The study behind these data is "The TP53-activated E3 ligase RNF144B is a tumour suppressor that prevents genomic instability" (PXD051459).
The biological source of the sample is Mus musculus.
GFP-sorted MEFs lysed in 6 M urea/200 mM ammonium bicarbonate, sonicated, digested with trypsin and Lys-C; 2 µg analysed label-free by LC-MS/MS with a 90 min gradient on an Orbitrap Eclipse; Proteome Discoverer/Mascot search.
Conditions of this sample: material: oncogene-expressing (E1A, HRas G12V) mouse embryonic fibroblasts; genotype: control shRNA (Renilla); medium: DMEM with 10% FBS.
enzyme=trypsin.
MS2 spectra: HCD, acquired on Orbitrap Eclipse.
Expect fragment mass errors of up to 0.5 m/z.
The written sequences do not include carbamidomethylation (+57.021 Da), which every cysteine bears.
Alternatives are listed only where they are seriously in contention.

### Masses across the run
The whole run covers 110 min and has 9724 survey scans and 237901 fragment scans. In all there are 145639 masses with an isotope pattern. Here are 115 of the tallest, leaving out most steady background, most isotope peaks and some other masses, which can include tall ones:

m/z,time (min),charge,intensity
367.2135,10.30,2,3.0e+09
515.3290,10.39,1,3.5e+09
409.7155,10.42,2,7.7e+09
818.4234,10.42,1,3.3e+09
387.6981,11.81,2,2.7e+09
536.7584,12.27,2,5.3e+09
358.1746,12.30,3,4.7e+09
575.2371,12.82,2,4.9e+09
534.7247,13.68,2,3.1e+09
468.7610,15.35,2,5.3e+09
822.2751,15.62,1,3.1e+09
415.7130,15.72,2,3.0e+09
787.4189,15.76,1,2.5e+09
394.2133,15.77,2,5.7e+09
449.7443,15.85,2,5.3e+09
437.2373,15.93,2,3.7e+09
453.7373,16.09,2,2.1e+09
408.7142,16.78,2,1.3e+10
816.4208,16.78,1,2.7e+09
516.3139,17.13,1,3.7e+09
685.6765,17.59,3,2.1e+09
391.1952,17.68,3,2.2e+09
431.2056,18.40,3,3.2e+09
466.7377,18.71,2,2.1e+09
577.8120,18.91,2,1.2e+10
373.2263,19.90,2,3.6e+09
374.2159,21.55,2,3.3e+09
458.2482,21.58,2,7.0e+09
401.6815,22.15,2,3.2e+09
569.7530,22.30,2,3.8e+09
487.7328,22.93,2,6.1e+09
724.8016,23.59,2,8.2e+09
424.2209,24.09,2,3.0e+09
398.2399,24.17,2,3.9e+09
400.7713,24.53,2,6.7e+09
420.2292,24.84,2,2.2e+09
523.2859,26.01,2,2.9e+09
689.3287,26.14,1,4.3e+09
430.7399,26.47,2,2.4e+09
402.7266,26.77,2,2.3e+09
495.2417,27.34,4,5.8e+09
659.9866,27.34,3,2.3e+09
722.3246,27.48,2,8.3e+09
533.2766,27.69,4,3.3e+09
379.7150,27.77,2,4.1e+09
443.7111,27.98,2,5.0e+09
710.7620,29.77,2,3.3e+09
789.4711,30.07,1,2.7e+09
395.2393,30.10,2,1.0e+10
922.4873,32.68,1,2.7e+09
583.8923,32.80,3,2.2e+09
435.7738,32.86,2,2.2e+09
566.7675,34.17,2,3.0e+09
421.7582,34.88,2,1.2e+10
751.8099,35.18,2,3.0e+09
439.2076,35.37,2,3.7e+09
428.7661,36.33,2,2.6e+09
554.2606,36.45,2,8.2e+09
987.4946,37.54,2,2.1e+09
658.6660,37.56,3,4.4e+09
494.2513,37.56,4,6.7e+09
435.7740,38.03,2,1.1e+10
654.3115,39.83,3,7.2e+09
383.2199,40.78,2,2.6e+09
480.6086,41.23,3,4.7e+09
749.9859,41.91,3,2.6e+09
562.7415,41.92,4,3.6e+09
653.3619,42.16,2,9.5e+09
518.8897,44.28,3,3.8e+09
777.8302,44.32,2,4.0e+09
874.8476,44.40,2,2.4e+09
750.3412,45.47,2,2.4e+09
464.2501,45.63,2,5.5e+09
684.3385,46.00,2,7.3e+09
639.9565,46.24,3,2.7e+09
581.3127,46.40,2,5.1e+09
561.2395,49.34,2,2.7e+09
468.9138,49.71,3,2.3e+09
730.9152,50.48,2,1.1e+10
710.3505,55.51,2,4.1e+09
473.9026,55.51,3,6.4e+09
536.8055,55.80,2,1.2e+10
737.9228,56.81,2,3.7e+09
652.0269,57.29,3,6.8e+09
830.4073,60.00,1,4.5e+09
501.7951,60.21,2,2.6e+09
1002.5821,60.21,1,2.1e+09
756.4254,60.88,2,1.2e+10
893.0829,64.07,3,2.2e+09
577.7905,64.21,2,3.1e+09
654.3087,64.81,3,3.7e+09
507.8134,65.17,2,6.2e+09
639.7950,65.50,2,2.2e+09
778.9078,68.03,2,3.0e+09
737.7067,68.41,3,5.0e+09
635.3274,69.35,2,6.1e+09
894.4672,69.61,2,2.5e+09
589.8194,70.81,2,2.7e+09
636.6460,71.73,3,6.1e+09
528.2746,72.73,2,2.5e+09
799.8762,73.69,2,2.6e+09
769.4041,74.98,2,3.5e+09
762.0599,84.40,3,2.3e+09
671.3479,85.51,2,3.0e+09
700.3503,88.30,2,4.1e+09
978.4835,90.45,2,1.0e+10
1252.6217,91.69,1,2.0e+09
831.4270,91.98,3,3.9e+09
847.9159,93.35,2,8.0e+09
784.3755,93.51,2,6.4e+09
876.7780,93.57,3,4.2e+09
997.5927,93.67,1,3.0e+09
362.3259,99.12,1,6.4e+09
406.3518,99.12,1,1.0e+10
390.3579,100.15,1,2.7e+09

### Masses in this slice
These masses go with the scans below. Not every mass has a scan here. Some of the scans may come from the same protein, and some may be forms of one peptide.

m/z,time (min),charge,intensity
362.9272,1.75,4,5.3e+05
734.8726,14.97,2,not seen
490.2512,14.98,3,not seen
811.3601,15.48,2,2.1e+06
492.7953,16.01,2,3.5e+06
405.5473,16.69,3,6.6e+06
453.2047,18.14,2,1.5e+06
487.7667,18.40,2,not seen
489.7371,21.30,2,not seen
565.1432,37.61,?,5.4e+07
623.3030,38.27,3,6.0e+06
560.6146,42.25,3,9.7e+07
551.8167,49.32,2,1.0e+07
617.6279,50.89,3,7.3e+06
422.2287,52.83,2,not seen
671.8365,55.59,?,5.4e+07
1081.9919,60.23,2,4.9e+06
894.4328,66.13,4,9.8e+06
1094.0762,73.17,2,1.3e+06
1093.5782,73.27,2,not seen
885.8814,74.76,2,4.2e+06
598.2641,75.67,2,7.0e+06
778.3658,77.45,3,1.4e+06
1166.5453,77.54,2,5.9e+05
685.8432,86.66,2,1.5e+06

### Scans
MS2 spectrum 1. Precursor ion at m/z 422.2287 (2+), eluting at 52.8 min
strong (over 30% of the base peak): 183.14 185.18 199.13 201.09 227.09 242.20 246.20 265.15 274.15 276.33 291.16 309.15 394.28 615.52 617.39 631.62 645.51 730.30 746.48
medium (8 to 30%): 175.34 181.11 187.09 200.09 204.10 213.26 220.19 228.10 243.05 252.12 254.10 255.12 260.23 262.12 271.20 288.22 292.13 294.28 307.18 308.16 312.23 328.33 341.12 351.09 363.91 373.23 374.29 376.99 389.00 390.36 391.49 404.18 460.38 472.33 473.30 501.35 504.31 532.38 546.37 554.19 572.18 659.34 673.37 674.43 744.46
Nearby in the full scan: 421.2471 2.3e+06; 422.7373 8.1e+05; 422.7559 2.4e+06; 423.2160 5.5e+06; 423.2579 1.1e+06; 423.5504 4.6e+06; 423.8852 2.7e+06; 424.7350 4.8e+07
Proposed peptide: unassigned

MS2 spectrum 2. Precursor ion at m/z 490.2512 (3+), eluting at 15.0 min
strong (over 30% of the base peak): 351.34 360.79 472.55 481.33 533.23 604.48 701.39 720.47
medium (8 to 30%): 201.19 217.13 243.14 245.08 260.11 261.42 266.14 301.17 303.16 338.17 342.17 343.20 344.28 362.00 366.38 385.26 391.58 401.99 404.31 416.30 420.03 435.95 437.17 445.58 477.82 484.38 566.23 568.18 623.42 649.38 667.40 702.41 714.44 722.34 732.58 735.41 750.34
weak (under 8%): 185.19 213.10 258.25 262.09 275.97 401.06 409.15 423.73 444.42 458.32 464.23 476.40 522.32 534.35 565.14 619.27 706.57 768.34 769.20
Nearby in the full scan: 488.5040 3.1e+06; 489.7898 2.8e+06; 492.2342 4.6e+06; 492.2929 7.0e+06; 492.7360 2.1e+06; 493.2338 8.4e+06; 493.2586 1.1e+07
Proposed peptide: VTHVETTPAETGAR, 99%
Protein: Kinetochore-associated protein NSL1 homolog (Nsl1, Q8K305)
What each peak is:
m/z 201.19: b2
m/z 303.16: y3
m/z 338.17: b3
m/z 351.34: y7++
m/z 401.99: y8++
m/z 404.31: y4
m/z 437.17: b4
m/z 484.38: parent-H2O+++
m/z 533.23: y5
m/z 534.35: y5 M+1
m/z 566.23: b5 or y11++
m/z 604.48: y6
m/z 667.40: b6
m/z 701.39: y7
m/z 702.41: y7 M+1
m/z 750.34: b7-H2O
m/z 768.34: b7

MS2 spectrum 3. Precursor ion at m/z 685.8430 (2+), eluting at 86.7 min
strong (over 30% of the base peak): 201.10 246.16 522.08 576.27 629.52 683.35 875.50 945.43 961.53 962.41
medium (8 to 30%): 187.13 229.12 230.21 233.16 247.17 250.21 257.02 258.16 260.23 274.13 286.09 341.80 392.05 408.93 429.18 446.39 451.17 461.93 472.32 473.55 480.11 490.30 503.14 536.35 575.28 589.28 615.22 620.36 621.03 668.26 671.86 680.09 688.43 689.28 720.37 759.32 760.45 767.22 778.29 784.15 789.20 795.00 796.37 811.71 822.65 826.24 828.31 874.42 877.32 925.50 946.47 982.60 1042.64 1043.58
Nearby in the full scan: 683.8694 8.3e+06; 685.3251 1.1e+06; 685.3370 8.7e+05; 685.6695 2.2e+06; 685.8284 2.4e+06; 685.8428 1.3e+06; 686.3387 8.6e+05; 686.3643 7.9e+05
Proposed peptide: LCN(+0.98)GEIFFITR, 98%
Protein: DNA helicase B (Helb, Q6NVF4)
What each peak is:
m/z 246.16: a2
m/z 274.13: b2
m/z 429.18: b4-NH3
m/z 536.35: y4
m/z 575.28: b5
m/z 629.52: y10++
m/z 683.35: y5
m/z 688.43: b6
m/z 796.37: y6
m/z 925.50: y7
m/z 982.60: y8

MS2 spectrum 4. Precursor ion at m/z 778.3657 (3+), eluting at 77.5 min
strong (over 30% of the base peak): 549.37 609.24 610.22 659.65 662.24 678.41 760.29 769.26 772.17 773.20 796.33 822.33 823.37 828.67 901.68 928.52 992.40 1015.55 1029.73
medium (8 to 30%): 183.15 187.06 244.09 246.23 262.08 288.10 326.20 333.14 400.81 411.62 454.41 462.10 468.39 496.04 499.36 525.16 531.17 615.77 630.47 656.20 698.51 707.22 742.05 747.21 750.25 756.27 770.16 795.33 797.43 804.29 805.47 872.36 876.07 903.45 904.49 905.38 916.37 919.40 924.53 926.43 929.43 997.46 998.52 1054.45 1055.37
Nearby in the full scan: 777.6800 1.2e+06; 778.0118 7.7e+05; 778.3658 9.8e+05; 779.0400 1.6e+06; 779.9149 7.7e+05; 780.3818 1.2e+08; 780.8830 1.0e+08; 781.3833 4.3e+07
Proposed peptide: APVSVACGGESPLDGICLSEADK picked at isotope +1, 99%
Protein: Transforming acidic coiled-coil-containing protein 1 (Tacc1, Q6Y685)
What each peak is:
m/z 262.08: y2
m/z 333.14: y3
m/z 454.41: b5
m/z 468.39: y8++
m/z 499.36: b11-H2O++
m/z 549.37: y5
m/z 659.65: y12++
m/z 662.24: y6
m/z 756.27: b16++
m/z 772.17: parent-H2O+++
m/z 796.33: y15++
m/z 805.47: y7-NH3
m/z 822.33: y7
m/z 823.37: y7 M+1
m/z 904.49: y17++
m/z 928.52: b10
m/z 929.43: b10 M+1
m/z 992.40: y9
m/z 1015.55: b11

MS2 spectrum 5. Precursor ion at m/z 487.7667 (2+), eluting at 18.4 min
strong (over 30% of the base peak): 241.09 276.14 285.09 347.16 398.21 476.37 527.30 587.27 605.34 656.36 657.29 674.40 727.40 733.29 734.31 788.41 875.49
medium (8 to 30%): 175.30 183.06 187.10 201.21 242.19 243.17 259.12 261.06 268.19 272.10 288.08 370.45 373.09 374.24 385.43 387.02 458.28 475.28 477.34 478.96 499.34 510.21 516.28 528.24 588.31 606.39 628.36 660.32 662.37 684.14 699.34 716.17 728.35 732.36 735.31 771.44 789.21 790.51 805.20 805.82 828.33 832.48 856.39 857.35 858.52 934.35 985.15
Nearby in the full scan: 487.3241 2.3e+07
Proposed peptide: VSNSAEVIR, 99%
Protein: DNA repair protein XRCC4 (Xrcc4, Q924T3)
What each peak is:
m/z 187.10: b2
m/z 288.08: y2
m/z 478.96: parent-H2O++
m/z 516.28: y4
m/z 587.27: y5
m/z 674.40: y6
m/z 788.41: y7
m/z 875.49: y8

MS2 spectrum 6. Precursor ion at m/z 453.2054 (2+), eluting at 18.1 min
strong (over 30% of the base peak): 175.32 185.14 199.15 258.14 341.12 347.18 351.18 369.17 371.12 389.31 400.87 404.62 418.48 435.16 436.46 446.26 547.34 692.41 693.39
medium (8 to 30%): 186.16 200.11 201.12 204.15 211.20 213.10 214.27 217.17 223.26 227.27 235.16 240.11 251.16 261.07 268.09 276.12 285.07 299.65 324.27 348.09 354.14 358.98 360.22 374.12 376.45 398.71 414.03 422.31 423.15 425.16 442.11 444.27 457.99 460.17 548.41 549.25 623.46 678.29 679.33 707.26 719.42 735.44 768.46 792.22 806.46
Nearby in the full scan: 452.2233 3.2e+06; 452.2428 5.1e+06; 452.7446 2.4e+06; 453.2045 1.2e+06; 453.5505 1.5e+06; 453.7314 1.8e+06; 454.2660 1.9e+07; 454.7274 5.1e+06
Proposed peptide: (-17.03)-QSCTVAEK, 98%
Protein: Importin-4 (Ipo4, Q8VI75)
What each peak is:
m/z 199.15: b2
m/z 276.12: y2
m/z 341.12: b3-H2O
m/z 347.18: y3
m/z 358.98: b3
m/z 442.11: b4-H2O
m/z 444.27: parent-H2O++
m/z 446.26: y4
m/z 460.17: b4
m/z 547.34: y5
m/z 548.41: y5 M+1
m/z 707.26: y6

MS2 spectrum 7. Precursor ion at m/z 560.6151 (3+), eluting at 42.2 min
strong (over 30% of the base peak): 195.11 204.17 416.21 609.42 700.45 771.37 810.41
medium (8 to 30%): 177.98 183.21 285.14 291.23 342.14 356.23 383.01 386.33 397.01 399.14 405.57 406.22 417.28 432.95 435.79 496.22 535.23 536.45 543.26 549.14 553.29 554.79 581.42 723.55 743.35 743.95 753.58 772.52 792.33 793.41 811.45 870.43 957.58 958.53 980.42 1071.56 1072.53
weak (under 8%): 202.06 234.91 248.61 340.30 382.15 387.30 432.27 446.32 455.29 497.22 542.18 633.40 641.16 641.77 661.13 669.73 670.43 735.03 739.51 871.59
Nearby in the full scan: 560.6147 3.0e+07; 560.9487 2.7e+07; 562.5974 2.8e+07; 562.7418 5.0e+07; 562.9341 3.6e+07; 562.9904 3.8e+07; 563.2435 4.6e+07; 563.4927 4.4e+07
Proposed peptide: GHFGPINSVAFHPDGK, 99%
Protein: Eukaryotic translation initiation factor 3 subunit I (Eif3i, Q9QZD9)
What each peak is:
m/z 195.11: b2
m/z 204.17: y2
m/z 248.61: b5++
m/z 342.14: b3
m/z 386.33: y7++
m/z 399.14: b4
m/z 405.57: b8++
m/z 416.21: y4
m/z 417.28: y4 M+1
m/z 435.79: y8++
m/z 455.29: b9++
m/z 496.22: b5
m/z 536.45: y10++
m/z 553.29: y5
m/z 554.79: parent-H2O+++
m/z 609.42: b6
m/z 669.73: y13++
m/z 700.45: y6
m/z 743.35: y14++
m/z 771.37: y7
m/z 772.52: y7 M+1
m/z 810.41: b8
m/z 811.45: b8 M+1
m/z 870.43: y8
m/z 871.59: y8 M+1
m/z 957.58: y9
m/z 958.53: y9 M+1
m/z 980.42: b10
m/z 1071.56: y10
m/z 1072.53: y10 M+1

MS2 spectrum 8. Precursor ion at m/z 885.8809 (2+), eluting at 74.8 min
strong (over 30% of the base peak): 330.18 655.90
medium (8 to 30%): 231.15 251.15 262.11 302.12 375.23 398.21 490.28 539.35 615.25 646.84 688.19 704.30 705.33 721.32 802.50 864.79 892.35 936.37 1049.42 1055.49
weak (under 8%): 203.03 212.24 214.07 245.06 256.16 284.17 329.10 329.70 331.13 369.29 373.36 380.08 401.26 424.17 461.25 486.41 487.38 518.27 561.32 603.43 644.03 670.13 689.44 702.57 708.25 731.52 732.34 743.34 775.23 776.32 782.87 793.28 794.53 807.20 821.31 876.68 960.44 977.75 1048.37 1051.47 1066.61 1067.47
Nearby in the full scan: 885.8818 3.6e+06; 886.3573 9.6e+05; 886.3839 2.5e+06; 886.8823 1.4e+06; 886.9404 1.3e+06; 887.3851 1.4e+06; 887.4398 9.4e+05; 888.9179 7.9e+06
Proposed peptide: DDVMPGTYCEIDLDK, 99%
Protein: Transmembrane 9 superfamily member 3 (Tm9sf3, Q9ET30)
What each peak is:
m/z 203.03: a2
m/z 231.15: b2
m/z 245.06: y2-NH3
m/z 262.11: y2
m/z 302.12: a3
m/z 330.18: b3
m/z 375.23: y3
m/z 461.25: b4
m/z 490.28: y4
m/z 603.43: y5
m/z 615.25: b6
m/z 646.84: y11-H2O++
m/z 655.90: y11++
m/z 721.32: y12++
m/z 732.34: y6
m/z 892.35: y7
m/z 1055.49: y8

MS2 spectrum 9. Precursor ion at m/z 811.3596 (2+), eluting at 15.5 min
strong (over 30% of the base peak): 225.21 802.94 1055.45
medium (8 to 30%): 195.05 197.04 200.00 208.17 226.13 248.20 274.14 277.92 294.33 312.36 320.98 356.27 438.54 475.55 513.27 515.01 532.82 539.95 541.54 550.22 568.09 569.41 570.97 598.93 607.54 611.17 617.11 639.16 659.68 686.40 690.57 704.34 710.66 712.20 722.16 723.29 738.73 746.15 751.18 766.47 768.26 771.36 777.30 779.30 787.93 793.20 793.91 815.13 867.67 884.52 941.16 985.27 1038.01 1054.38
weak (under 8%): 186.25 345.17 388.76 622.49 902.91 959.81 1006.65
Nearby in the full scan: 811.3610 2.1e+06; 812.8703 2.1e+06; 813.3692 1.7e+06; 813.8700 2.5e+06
Proposed peptide: SHSQGAASSSSEDLMK, 99%
Protein: ADP-ribosylation factor-binding protein GGA1 (Gga1, Q8R0H9)
What each peak is:
m/z 197.04: a2
m/z 225.21: b2
m/z 550.22: b6-H2O
m/z 568.09: b6
m/z 622.49: b7-NH3
m/z 639.16: b7
m/z 704.34: y6-H2O
m/z 722.16: y6
m/z 1054.38: y10

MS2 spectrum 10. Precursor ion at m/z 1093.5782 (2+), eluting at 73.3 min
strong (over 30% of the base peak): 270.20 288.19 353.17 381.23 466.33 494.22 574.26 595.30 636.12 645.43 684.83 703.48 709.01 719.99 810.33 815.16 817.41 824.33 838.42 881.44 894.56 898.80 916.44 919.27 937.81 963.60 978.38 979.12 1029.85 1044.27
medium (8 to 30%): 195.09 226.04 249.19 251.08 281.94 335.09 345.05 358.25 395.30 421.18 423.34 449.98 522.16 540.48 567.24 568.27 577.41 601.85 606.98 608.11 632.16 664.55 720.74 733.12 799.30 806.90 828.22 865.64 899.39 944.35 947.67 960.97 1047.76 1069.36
Proposed peptide: VGSHITGGDIYGIVNENSLIK, 99%
Protein: V-type proton ATPase catalytic subunit A (Atp6v1a, P50516)
What each peak is:
m/z 226.04: b3-H2O
m/z 381.23: b4
m/z 494.22: b5
m/z 567.24: a6
m/z 574.26: y5
m/z 577.41: b6-H2O
m/z 595.30: b6
m/z 703.48: y6
m/z 817.41: y7
m/z 824.33: b9
m/z 899.39: y8-NH3
m/z 916.44: y8
m/z 1044.27: y20++

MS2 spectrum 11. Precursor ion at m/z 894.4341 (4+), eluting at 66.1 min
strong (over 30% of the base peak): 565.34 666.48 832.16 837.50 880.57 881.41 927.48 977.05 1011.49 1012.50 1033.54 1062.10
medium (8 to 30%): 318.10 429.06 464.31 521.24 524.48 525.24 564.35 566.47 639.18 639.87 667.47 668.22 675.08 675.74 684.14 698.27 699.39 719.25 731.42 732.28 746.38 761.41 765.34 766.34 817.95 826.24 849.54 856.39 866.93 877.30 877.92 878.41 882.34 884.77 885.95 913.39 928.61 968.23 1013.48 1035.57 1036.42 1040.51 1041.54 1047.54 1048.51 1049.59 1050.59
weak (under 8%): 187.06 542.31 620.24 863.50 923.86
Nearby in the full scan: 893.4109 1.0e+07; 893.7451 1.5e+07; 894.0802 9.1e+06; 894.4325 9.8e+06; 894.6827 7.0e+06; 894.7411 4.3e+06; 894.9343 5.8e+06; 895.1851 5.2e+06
Proposed peptide: TERPVN(+0.98)SAALSPNYDHVVLGGGQEAMDVTTTSTR, 40%; or other, 60%
Protein: Eukaryotic translation initiation factor 3 subunit I (Eif3i, Q9QZD9), if the peptide is right
What each peak is:
m/z 429.06: b8++
m/z 464.31: y4
m/z 564.35: b11++
m/z 565.34: y5
m/z 566.47: y5 M+1
m/z 666.48: y6
m/z 667.47: y6 M+1
m/z 698.27: b6
m/z 765.34: y7
m/z 832.16: b24+++
m/z 856.39: b8
m/z 863.50: y8-NH3
m/z 880.57: y8
m/z 881.41: y8 M+1
m/z 927.48: b9
m/z 928.61: b9 M+1
m/z 1011.49: y9
m/z 1012.50: y9 M+1
m/z 1040.51: b10
m/z 1041.54: b10 M+1

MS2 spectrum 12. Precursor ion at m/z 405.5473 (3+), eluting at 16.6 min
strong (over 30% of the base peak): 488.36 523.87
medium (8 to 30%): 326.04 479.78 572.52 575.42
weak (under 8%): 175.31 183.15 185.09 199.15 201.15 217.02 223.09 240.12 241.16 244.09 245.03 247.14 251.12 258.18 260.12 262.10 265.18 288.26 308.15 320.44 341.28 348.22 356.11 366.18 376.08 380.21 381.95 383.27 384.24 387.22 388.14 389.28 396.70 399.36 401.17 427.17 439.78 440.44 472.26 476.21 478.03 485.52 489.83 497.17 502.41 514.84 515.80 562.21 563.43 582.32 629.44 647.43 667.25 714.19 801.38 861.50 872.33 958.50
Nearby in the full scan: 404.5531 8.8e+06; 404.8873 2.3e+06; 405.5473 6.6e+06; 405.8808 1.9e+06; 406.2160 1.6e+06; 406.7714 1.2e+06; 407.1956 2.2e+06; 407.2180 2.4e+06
Proposed peptide: APAPFRPSSER, 98%
Protein: 182 kDa tankyrase-1-binding protein (Tnks1bp1, P58871)
What each peak is:
m/z 175.31: y1
m/z 326.04: y8+++
m/z 439.78: y7++
m/z 488.36: y8++
m/z 523.87: y9++
m/z 572.52: y10++
m/z 575.42: y5

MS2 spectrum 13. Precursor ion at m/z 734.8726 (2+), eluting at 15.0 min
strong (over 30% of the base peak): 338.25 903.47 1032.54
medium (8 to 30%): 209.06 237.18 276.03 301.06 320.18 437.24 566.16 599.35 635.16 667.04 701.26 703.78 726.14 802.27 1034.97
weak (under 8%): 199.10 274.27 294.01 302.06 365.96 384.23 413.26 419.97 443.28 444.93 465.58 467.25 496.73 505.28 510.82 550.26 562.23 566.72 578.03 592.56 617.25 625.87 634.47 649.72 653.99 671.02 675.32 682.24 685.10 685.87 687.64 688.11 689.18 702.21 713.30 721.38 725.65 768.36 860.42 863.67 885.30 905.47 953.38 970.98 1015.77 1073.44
Same neutral mass as scan 2, in a different charge state and at about the same time. Shared peaks include that scan's b3, b4, b6, b7 and y7.
Proposed peptide: VTHVETTPAETGAR, 99%
Protein: Kinetochore-associated protein NSL1 homolog (Nsl1, Q8K305)
What each peak is:
m/z 320.18: b3-H2O
m/z 338.25: b3
m/z 437.24: b4
m/z 566.16: b5
m/z 635.16: y12++
m/z 667.04: b6
m/z 701.26: y7
m/z 702.21: y7 M+1
m/z 726.14: parent-H2O++
m/z 768.36: b7
m/z 802.27: y8
m/z 903.47: y9
m/z 1032.54: y10

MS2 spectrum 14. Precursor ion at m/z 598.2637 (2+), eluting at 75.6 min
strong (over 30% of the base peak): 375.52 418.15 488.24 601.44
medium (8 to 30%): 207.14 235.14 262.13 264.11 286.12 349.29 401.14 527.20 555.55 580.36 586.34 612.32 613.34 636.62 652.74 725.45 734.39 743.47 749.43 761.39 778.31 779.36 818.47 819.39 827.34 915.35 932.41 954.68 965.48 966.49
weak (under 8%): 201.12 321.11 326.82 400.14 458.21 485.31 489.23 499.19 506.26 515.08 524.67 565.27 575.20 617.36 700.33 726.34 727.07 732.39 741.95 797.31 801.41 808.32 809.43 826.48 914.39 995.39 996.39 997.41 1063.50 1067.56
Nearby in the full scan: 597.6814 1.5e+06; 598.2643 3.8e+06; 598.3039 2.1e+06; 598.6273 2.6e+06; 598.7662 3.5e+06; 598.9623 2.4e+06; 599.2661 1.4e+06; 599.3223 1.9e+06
Proposed peptide: SFNFGGPAPGMN, 99%
Protein: Importin-7 (Ipo7, Q9EPL8)
What each peak is:
m/z 207.14: a2
m/z 235.14: b2
m/z 264.11: y2
m/z 400.14: y4-H2O
m/z 401.14: y4-NH3
m/z 418.15: y4
m/z 489.23: y5
m/z 586.34: y6
m/z 700.33: y8
m/z 761.39: b8-NH3
m/z 778.31: b8
m/z 914.39: b10-H2O
m/z 915.35: b10-NH3
m/z 932.41: b10
m/z 1063.50: b11

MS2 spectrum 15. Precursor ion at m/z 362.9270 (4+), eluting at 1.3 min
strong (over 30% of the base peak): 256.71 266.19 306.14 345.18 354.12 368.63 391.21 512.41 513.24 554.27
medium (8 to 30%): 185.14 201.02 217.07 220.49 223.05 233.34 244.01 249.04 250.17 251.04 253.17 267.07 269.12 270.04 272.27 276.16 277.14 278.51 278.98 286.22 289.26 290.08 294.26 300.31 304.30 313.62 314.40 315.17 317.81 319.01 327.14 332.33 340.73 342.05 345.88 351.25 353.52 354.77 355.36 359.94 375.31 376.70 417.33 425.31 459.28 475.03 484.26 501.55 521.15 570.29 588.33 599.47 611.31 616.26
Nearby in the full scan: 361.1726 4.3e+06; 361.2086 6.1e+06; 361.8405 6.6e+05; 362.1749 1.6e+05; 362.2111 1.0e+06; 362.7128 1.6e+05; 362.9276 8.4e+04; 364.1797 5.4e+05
Proposed peptide: RESQDPHSIHDK, 95%
Protein: 182 kDa tankyrase-1-binding protein (Tnks1bp1, P58871)
What each peak is:
m/z 256.71: y4++
m/z 286.22: b2
m/z 345.18: a3
m/z 368.63: y6++
m/z 475.03: y8++
m/z 512.41: y4
m/z 513.24: y4 M+1
m/z 616.26: b5

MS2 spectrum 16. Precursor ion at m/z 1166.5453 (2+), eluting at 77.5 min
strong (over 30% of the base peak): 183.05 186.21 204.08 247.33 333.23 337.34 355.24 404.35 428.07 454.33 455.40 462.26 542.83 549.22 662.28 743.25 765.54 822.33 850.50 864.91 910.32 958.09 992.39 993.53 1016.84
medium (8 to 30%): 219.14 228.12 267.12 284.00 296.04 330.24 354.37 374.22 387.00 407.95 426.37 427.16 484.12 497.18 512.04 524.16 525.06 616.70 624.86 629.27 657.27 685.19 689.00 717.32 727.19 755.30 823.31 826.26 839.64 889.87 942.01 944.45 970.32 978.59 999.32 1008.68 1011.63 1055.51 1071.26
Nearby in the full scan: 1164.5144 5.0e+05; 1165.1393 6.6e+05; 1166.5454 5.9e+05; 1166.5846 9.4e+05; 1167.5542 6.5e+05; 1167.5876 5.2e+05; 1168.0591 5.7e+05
Proposed peptide: APVSVACGGESPLDGICLSEADK, 90%
Protein: Transforming acidic coiled-coil-containing protein 1 (Tacc1, Q6Y685)
What each peak is:
m/z 333.23: y3
m/z 355.24: b4
m/z 426.37: a5
m/z 454.33: b5
m/z 462.26: y4
m/z 549.22: y5
m/z 657.27: a7
m/z 662.28: y6
m/z 685.19: b7
m/z 822.33: y7
m/z 823.31: y7 M+1
m/z 910.32: b10-H2O
m/z 992.39: y9

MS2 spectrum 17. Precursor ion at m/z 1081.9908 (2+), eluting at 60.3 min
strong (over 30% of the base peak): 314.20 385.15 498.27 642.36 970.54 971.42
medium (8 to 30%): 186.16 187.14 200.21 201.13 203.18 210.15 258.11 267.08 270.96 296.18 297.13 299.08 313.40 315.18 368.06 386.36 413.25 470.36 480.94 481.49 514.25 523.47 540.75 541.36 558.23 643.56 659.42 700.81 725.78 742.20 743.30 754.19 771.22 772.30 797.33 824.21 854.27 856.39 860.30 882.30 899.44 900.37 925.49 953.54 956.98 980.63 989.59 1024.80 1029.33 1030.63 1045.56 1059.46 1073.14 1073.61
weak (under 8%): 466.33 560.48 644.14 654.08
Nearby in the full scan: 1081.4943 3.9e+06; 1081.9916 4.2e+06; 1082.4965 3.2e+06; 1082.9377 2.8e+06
Proposed peptide: NAQAIEDMVGYAQETQHEK picked at isotope +1, 45%; or NAQAIEDMVGYAQ(+0.98)ETQHEK, 35%; or other, 20%
Protein: 26S proteasome non-ATPase regulatory subunit 1 (Psmd1, Q3TXS7), if the peptide is right
What each peak is under the best match:
m/z 186.16: b2
m/z 296.18: b3-H2O
m/z 297.13: b3-NH3
m/z 314.20: b3
m/z 385.15: b4
m/z 413.25: y3
m/z 470.36: a5
m/z 498.27: b5
m/z 541.36: y4
m/z 642.36: y5
m/z 643.56: y5 M+1
m/z 856.39: b8-NH3
m/z 899.44: y7
m/z 970.54: y8

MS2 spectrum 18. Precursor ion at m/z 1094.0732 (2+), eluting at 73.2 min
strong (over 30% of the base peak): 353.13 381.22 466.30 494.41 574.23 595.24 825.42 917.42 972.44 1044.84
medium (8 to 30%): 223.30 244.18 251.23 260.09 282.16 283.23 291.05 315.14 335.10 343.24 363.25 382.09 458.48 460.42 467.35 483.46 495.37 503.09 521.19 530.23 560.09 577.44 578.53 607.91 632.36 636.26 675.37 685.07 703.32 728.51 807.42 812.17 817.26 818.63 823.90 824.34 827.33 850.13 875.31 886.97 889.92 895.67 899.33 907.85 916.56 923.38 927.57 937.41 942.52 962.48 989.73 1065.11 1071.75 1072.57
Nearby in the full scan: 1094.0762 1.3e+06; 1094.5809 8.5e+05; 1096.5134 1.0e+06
Compared with scan 10, the neutral mass is about 0.99 Da heavier. Shared peaks include scan 10's b4, b5, b6, b9, y5 and y6.
Proposed peptide: VGSHITGGDIYGIVN(+0.98)ENSLIK, 65%; or VGSHITGGDIYGIVNENSLIK picked at isotope +1, 15%; or other, 20%
Protein: V-type proton ATPase catalytic subunit A (Atp6v1a, P50516), if the peptide is right
What each peak is under the best match:
m/z 244.18: b3
m/z 260.09: y2
m/z 353.13: a4
m/z 363.25: b4-H2O
m/z 381.22: b4
m/z 382.09: b4 M+1
m/z 466.30: a5
m/z 494.41: b5
m/z 495.37: b5 M+1
m/z 574.23: y5
m/z 595.24: b6
m/z 703.32: y6
m/z 824.34: b9
m/z 917.42: y8
m/z 937.41: b10
m/z 972.44: y18++
m/z 1044.84: y20++

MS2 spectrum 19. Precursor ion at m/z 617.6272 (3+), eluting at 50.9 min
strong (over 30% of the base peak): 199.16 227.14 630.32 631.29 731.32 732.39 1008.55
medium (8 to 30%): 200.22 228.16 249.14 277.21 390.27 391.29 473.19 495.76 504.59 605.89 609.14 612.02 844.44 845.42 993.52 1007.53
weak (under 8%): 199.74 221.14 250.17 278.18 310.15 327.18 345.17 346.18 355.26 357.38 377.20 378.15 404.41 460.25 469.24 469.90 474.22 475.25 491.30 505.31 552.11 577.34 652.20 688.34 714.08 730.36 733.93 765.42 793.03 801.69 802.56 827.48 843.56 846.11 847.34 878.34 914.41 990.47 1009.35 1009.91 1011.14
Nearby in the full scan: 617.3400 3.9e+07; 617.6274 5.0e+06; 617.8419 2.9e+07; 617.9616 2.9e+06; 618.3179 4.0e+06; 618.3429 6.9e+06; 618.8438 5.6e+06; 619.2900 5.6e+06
Proposed peptide: (-17.03)-QHTDSFHTALGSLPNDK, 90%
Protein: Importin-4 (Ipo4, Q8VI75)
What each peak is:
m/z 221.14: a2
m/z 249.14: b2
m/z 469.24: b8++
m/z 473.19: y4
m/z 504.59: b9++
m/z 612.02: parent-H2O+++
m/z 730.36: y7
m/z 843.56: y8
m/z 914.41: y9
m/z 990.47: b9-H2O
m/z 1008.55: b9

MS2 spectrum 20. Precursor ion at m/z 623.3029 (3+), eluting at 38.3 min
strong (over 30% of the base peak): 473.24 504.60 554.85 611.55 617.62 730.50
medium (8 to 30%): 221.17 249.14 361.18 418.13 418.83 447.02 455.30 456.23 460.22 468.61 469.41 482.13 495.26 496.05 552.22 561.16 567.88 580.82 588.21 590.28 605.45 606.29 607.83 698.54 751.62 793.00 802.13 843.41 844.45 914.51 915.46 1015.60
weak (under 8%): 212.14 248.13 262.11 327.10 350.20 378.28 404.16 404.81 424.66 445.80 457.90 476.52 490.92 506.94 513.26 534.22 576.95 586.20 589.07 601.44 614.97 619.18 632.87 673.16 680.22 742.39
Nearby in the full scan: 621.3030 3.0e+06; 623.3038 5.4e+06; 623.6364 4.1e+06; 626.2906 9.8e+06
Against scan 19, this peptide measures about 17.03 Da heavier. Recurring here: scan 19's y4, y7, y8 and y9. Moved by the same mass, divided by the ion's charge: scan 19's b9++ to 513.26.
Proposed peptide: QHTDSFHTALGSLPNDK, 99%
Protein: Importin-4 (Ipo4, Q8VI75)
What each peak is:
m/z 248.13: b2-H2O
m/z 249.14: b2-NH3
m/z 262.11: y2
m/z 350.20: b3-NH3
m/z 455.30: y4-H2O
m/z 457.90: y9++
m/z 473.24: y4
m/z 482.13: b4
m/z 513.26: b9++
m/z 552.22: b5-NH3
m/z 567.88: y11-H2O++
m/z 576.95: y11++
m/z 580.82: y16+++
m/z 586.20: y5
m/z 617.62: parent-H2O+++
m/z 632.87: b12-H2O++
m/z 698.54: b13++
m/z 730.50: y7
m/z 742.39: y14-H2O++
m/z 751.62: y14++
m/z 793.00: y15-H2O++
m/z 802.13: y15++
m/z 843.41: y8
m/z 844.45: y8 M+1
m/z 914.51: y9
m/z 915.46: y9 M+1
m/z 1015.60: y10

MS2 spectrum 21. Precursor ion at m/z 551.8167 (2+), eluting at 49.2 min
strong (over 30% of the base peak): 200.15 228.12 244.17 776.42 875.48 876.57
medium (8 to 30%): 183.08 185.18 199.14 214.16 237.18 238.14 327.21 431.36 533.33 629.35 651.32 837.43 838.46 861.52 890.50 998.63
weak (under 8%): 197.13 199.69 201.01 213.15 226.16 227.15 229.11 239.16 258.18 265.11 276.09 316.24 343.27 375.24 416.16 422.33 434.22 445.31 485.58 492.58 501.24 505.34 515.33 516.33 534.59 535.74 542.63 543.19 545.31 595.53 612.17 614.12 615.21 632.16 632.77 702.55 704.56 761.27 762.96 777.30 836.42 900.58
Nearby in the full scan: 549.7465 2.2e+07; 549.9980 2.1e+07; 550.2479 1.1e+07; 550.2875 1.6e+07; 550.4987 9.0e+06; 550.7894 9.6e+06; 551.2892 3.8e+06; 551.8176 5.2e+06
Proposed peptide: NIVFQSAVPK, 99%
Protein: ADP-ribosylation factor-binding protein GGA1 (Gga1, Q8R0H9)
What each peak is:
m/z 200.15: a2
m/z 226.16: y2-H2O
m/z 227.15: y2-NH3
m/z 228.12: b2
m/z 244.17: y2
m/z 327.21: b3
m/z 343.27: y3
m/z 501.24: y5
m/z 629.35: y6
m/z 776.42: y7
m/z 777.30: y7 M+1
m/z 875.48: y8
m/z 876.57: y8 M+1

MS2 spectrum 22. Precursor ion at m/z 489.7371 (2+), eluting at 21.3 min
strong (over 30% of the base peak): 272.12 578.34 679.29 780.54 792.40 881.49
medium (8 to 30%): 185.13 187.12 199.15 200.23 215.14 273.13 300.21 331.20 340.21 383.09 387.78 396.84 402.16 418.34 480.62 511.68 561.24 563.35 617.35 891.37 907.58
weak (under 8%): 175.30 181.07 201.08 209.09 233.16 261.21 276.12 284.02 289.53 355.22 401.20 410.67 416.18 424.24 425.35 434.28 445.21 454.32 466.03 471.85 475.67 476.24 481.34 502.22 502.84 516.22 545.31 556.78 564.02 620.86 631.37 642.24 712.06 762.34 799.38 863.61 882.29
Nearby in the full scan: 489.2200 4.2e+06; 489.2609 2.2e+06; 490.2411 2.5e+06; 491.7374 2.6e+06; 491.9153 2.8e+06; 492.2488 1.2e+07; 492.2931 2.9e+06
Proposed peptide: ADLTCSGVR, 99%
Protein: Box C/D snoRNA protein 1 (Znhit6, Q3UFB2)
What each peak is:
m/z 175.30: y1
m/z 187.12: b2
m/z 272.12: a3
m/z 300.21: b3
m/z 331.20: y3
m/z 340.21: y6++
m/z 387.78: y7-H2O++
m/z 396.84: y7++
m/z 401.20: b4
m/z 418.34: y4
m/z 454.32: y8++
m/z 480.62: parent-H2O++
m/z 561.24: b5
m/z 578.34: y5
m/z 679.29: y6
m/z 792.40: y7
m/z 907.58: y8

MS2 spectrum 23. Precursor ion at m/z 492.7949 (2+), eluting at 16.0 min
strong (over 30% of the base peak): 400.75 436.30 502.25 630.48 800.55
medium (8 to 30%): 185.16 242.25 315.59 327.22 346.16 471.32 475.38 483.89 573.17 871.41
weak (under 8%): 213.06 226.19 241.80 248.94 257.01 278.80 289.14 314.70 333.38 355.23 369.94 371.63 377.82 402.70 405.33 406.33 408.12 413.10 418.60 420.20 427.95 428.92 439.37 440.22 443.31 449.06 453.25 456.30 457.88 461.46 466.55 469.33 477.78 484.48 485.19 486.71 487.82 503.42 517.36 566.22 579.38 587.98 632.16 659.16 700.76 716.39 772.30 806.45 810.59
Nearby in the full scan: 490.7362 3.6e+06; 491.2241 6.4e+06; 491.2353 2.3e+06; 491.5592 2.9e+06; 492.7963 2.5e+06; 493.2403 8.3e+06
Proposed peptide: LAGLKPTER, 99%
Protein: Vacuolar protein sorting-associated protein 18 homolog (Vps18, Q8R307)
What each peak is:
m/z 185.16: b2
m/z 242.25: b3
m/z 315.59: y5++
m/z 327.22: a4
m/z 355.23: b4
m/z 400.75: y7++
m/z 405.33: y3
m/z 436.30: y8++
m/z 483.89: parent-H2O++
m/z 502.25: y4
m/z 503.42: y4 M+1
m/z 630.48: y5
m/z 800.55: y7
m/z 810.59: b8
m/z 871.41: y8

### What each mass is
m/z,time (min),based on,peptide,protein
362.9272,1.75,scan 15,RESQDPHSIHDK,Tnks1bp1
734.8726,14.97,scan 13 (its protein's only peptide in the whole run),VTHVETTPAETGAR,Nsl1 (rests on one peptide)
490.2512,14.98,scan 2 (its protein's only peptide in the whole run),VTHVETTPAETGAR,Nsl1 (rests on one peptide)
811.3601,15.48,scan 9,SHSQGAASSSSEDLMK,Gga1
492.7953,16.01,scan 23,LAGLKPTER,Vps18
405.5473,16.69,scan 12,APAPFRPSSER,Tnks1bp1
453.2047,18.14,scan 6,(-17.03)-QSCTVAEK,Ipo4
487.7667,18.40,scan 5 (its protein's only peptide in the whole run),VSNSAEVIR,Xrcc4 (rests on one peptide)
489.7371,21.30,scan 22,ADLTCSGVR,Znhit6
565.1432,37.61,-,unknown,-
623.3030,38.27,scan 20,QHTDSFHTALGSLPNDK,Ipo4
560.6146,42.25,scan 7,GHFGPINSVAFHPDGK,Eif3i
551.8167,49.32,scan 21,NIVFQSAVPK,Gga1
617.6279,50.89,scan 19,(-17.03)-QHTDSFHTALGSLPNDK,Ipo4
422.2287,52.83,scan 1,unknown,-
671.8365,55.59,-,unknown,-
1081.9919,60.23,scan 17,NAQAIEDMVGYAQETQHEK picked at isotope +1 (only a guess),"Psmd1, if the peptide is right"
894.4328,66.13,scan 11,TERPVN(+0.98)SAALSPNYDHVVLGGGQEAMDVTTTSTR (only a guess),"Eif3i, if the peptide is right"
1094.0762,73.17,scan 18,VGSHITGGDIYGIVN(+0.98)ENSLIK (uncertain),"Atp6v1a, if the peptide is right"
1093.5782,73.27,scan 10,VGSHITGGDIYGIVNENSLIK,Atp6v1a
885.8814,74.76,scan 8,DDVMPGTYCEIDLDK,Tm9sf3
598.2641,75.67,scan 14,SFNFGGPAPGMN,Ipo7
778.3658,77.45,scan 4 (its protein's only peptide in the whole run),APVSVACGGESPLDGICLSEADK picked at isotope +1,Tacc1 (rests on one peptide)
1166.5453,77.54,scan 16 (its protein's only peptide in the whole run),APVSVACGGESPLDGICLSEADK,Tacc1 (rests on one peptide)
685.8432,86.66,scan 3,LCN(+0.98)GEIFFITR,Helb

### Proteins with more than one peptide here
- Scans 6, 19 and 20: 2 peptides of Importin-4 (Ipo4, Q8VI75). These scans cover residues 869-876 and 1055-1071 of its 1082 residues.
- Scans 9 and 21: 2 peptides of ADP-ribosylation factor-binding protein GGA1 (Gga1, Q8R0H9). These scans cover residues 234-249 and 553-562 of its 635 residues.
- Scans 12 and 15: 2 peptides of 182 kDa tankyrase-1-binding protein (Tnks1bp1, P58871). These scans cover residues 145-155 and 843-854 of its 1720 residues.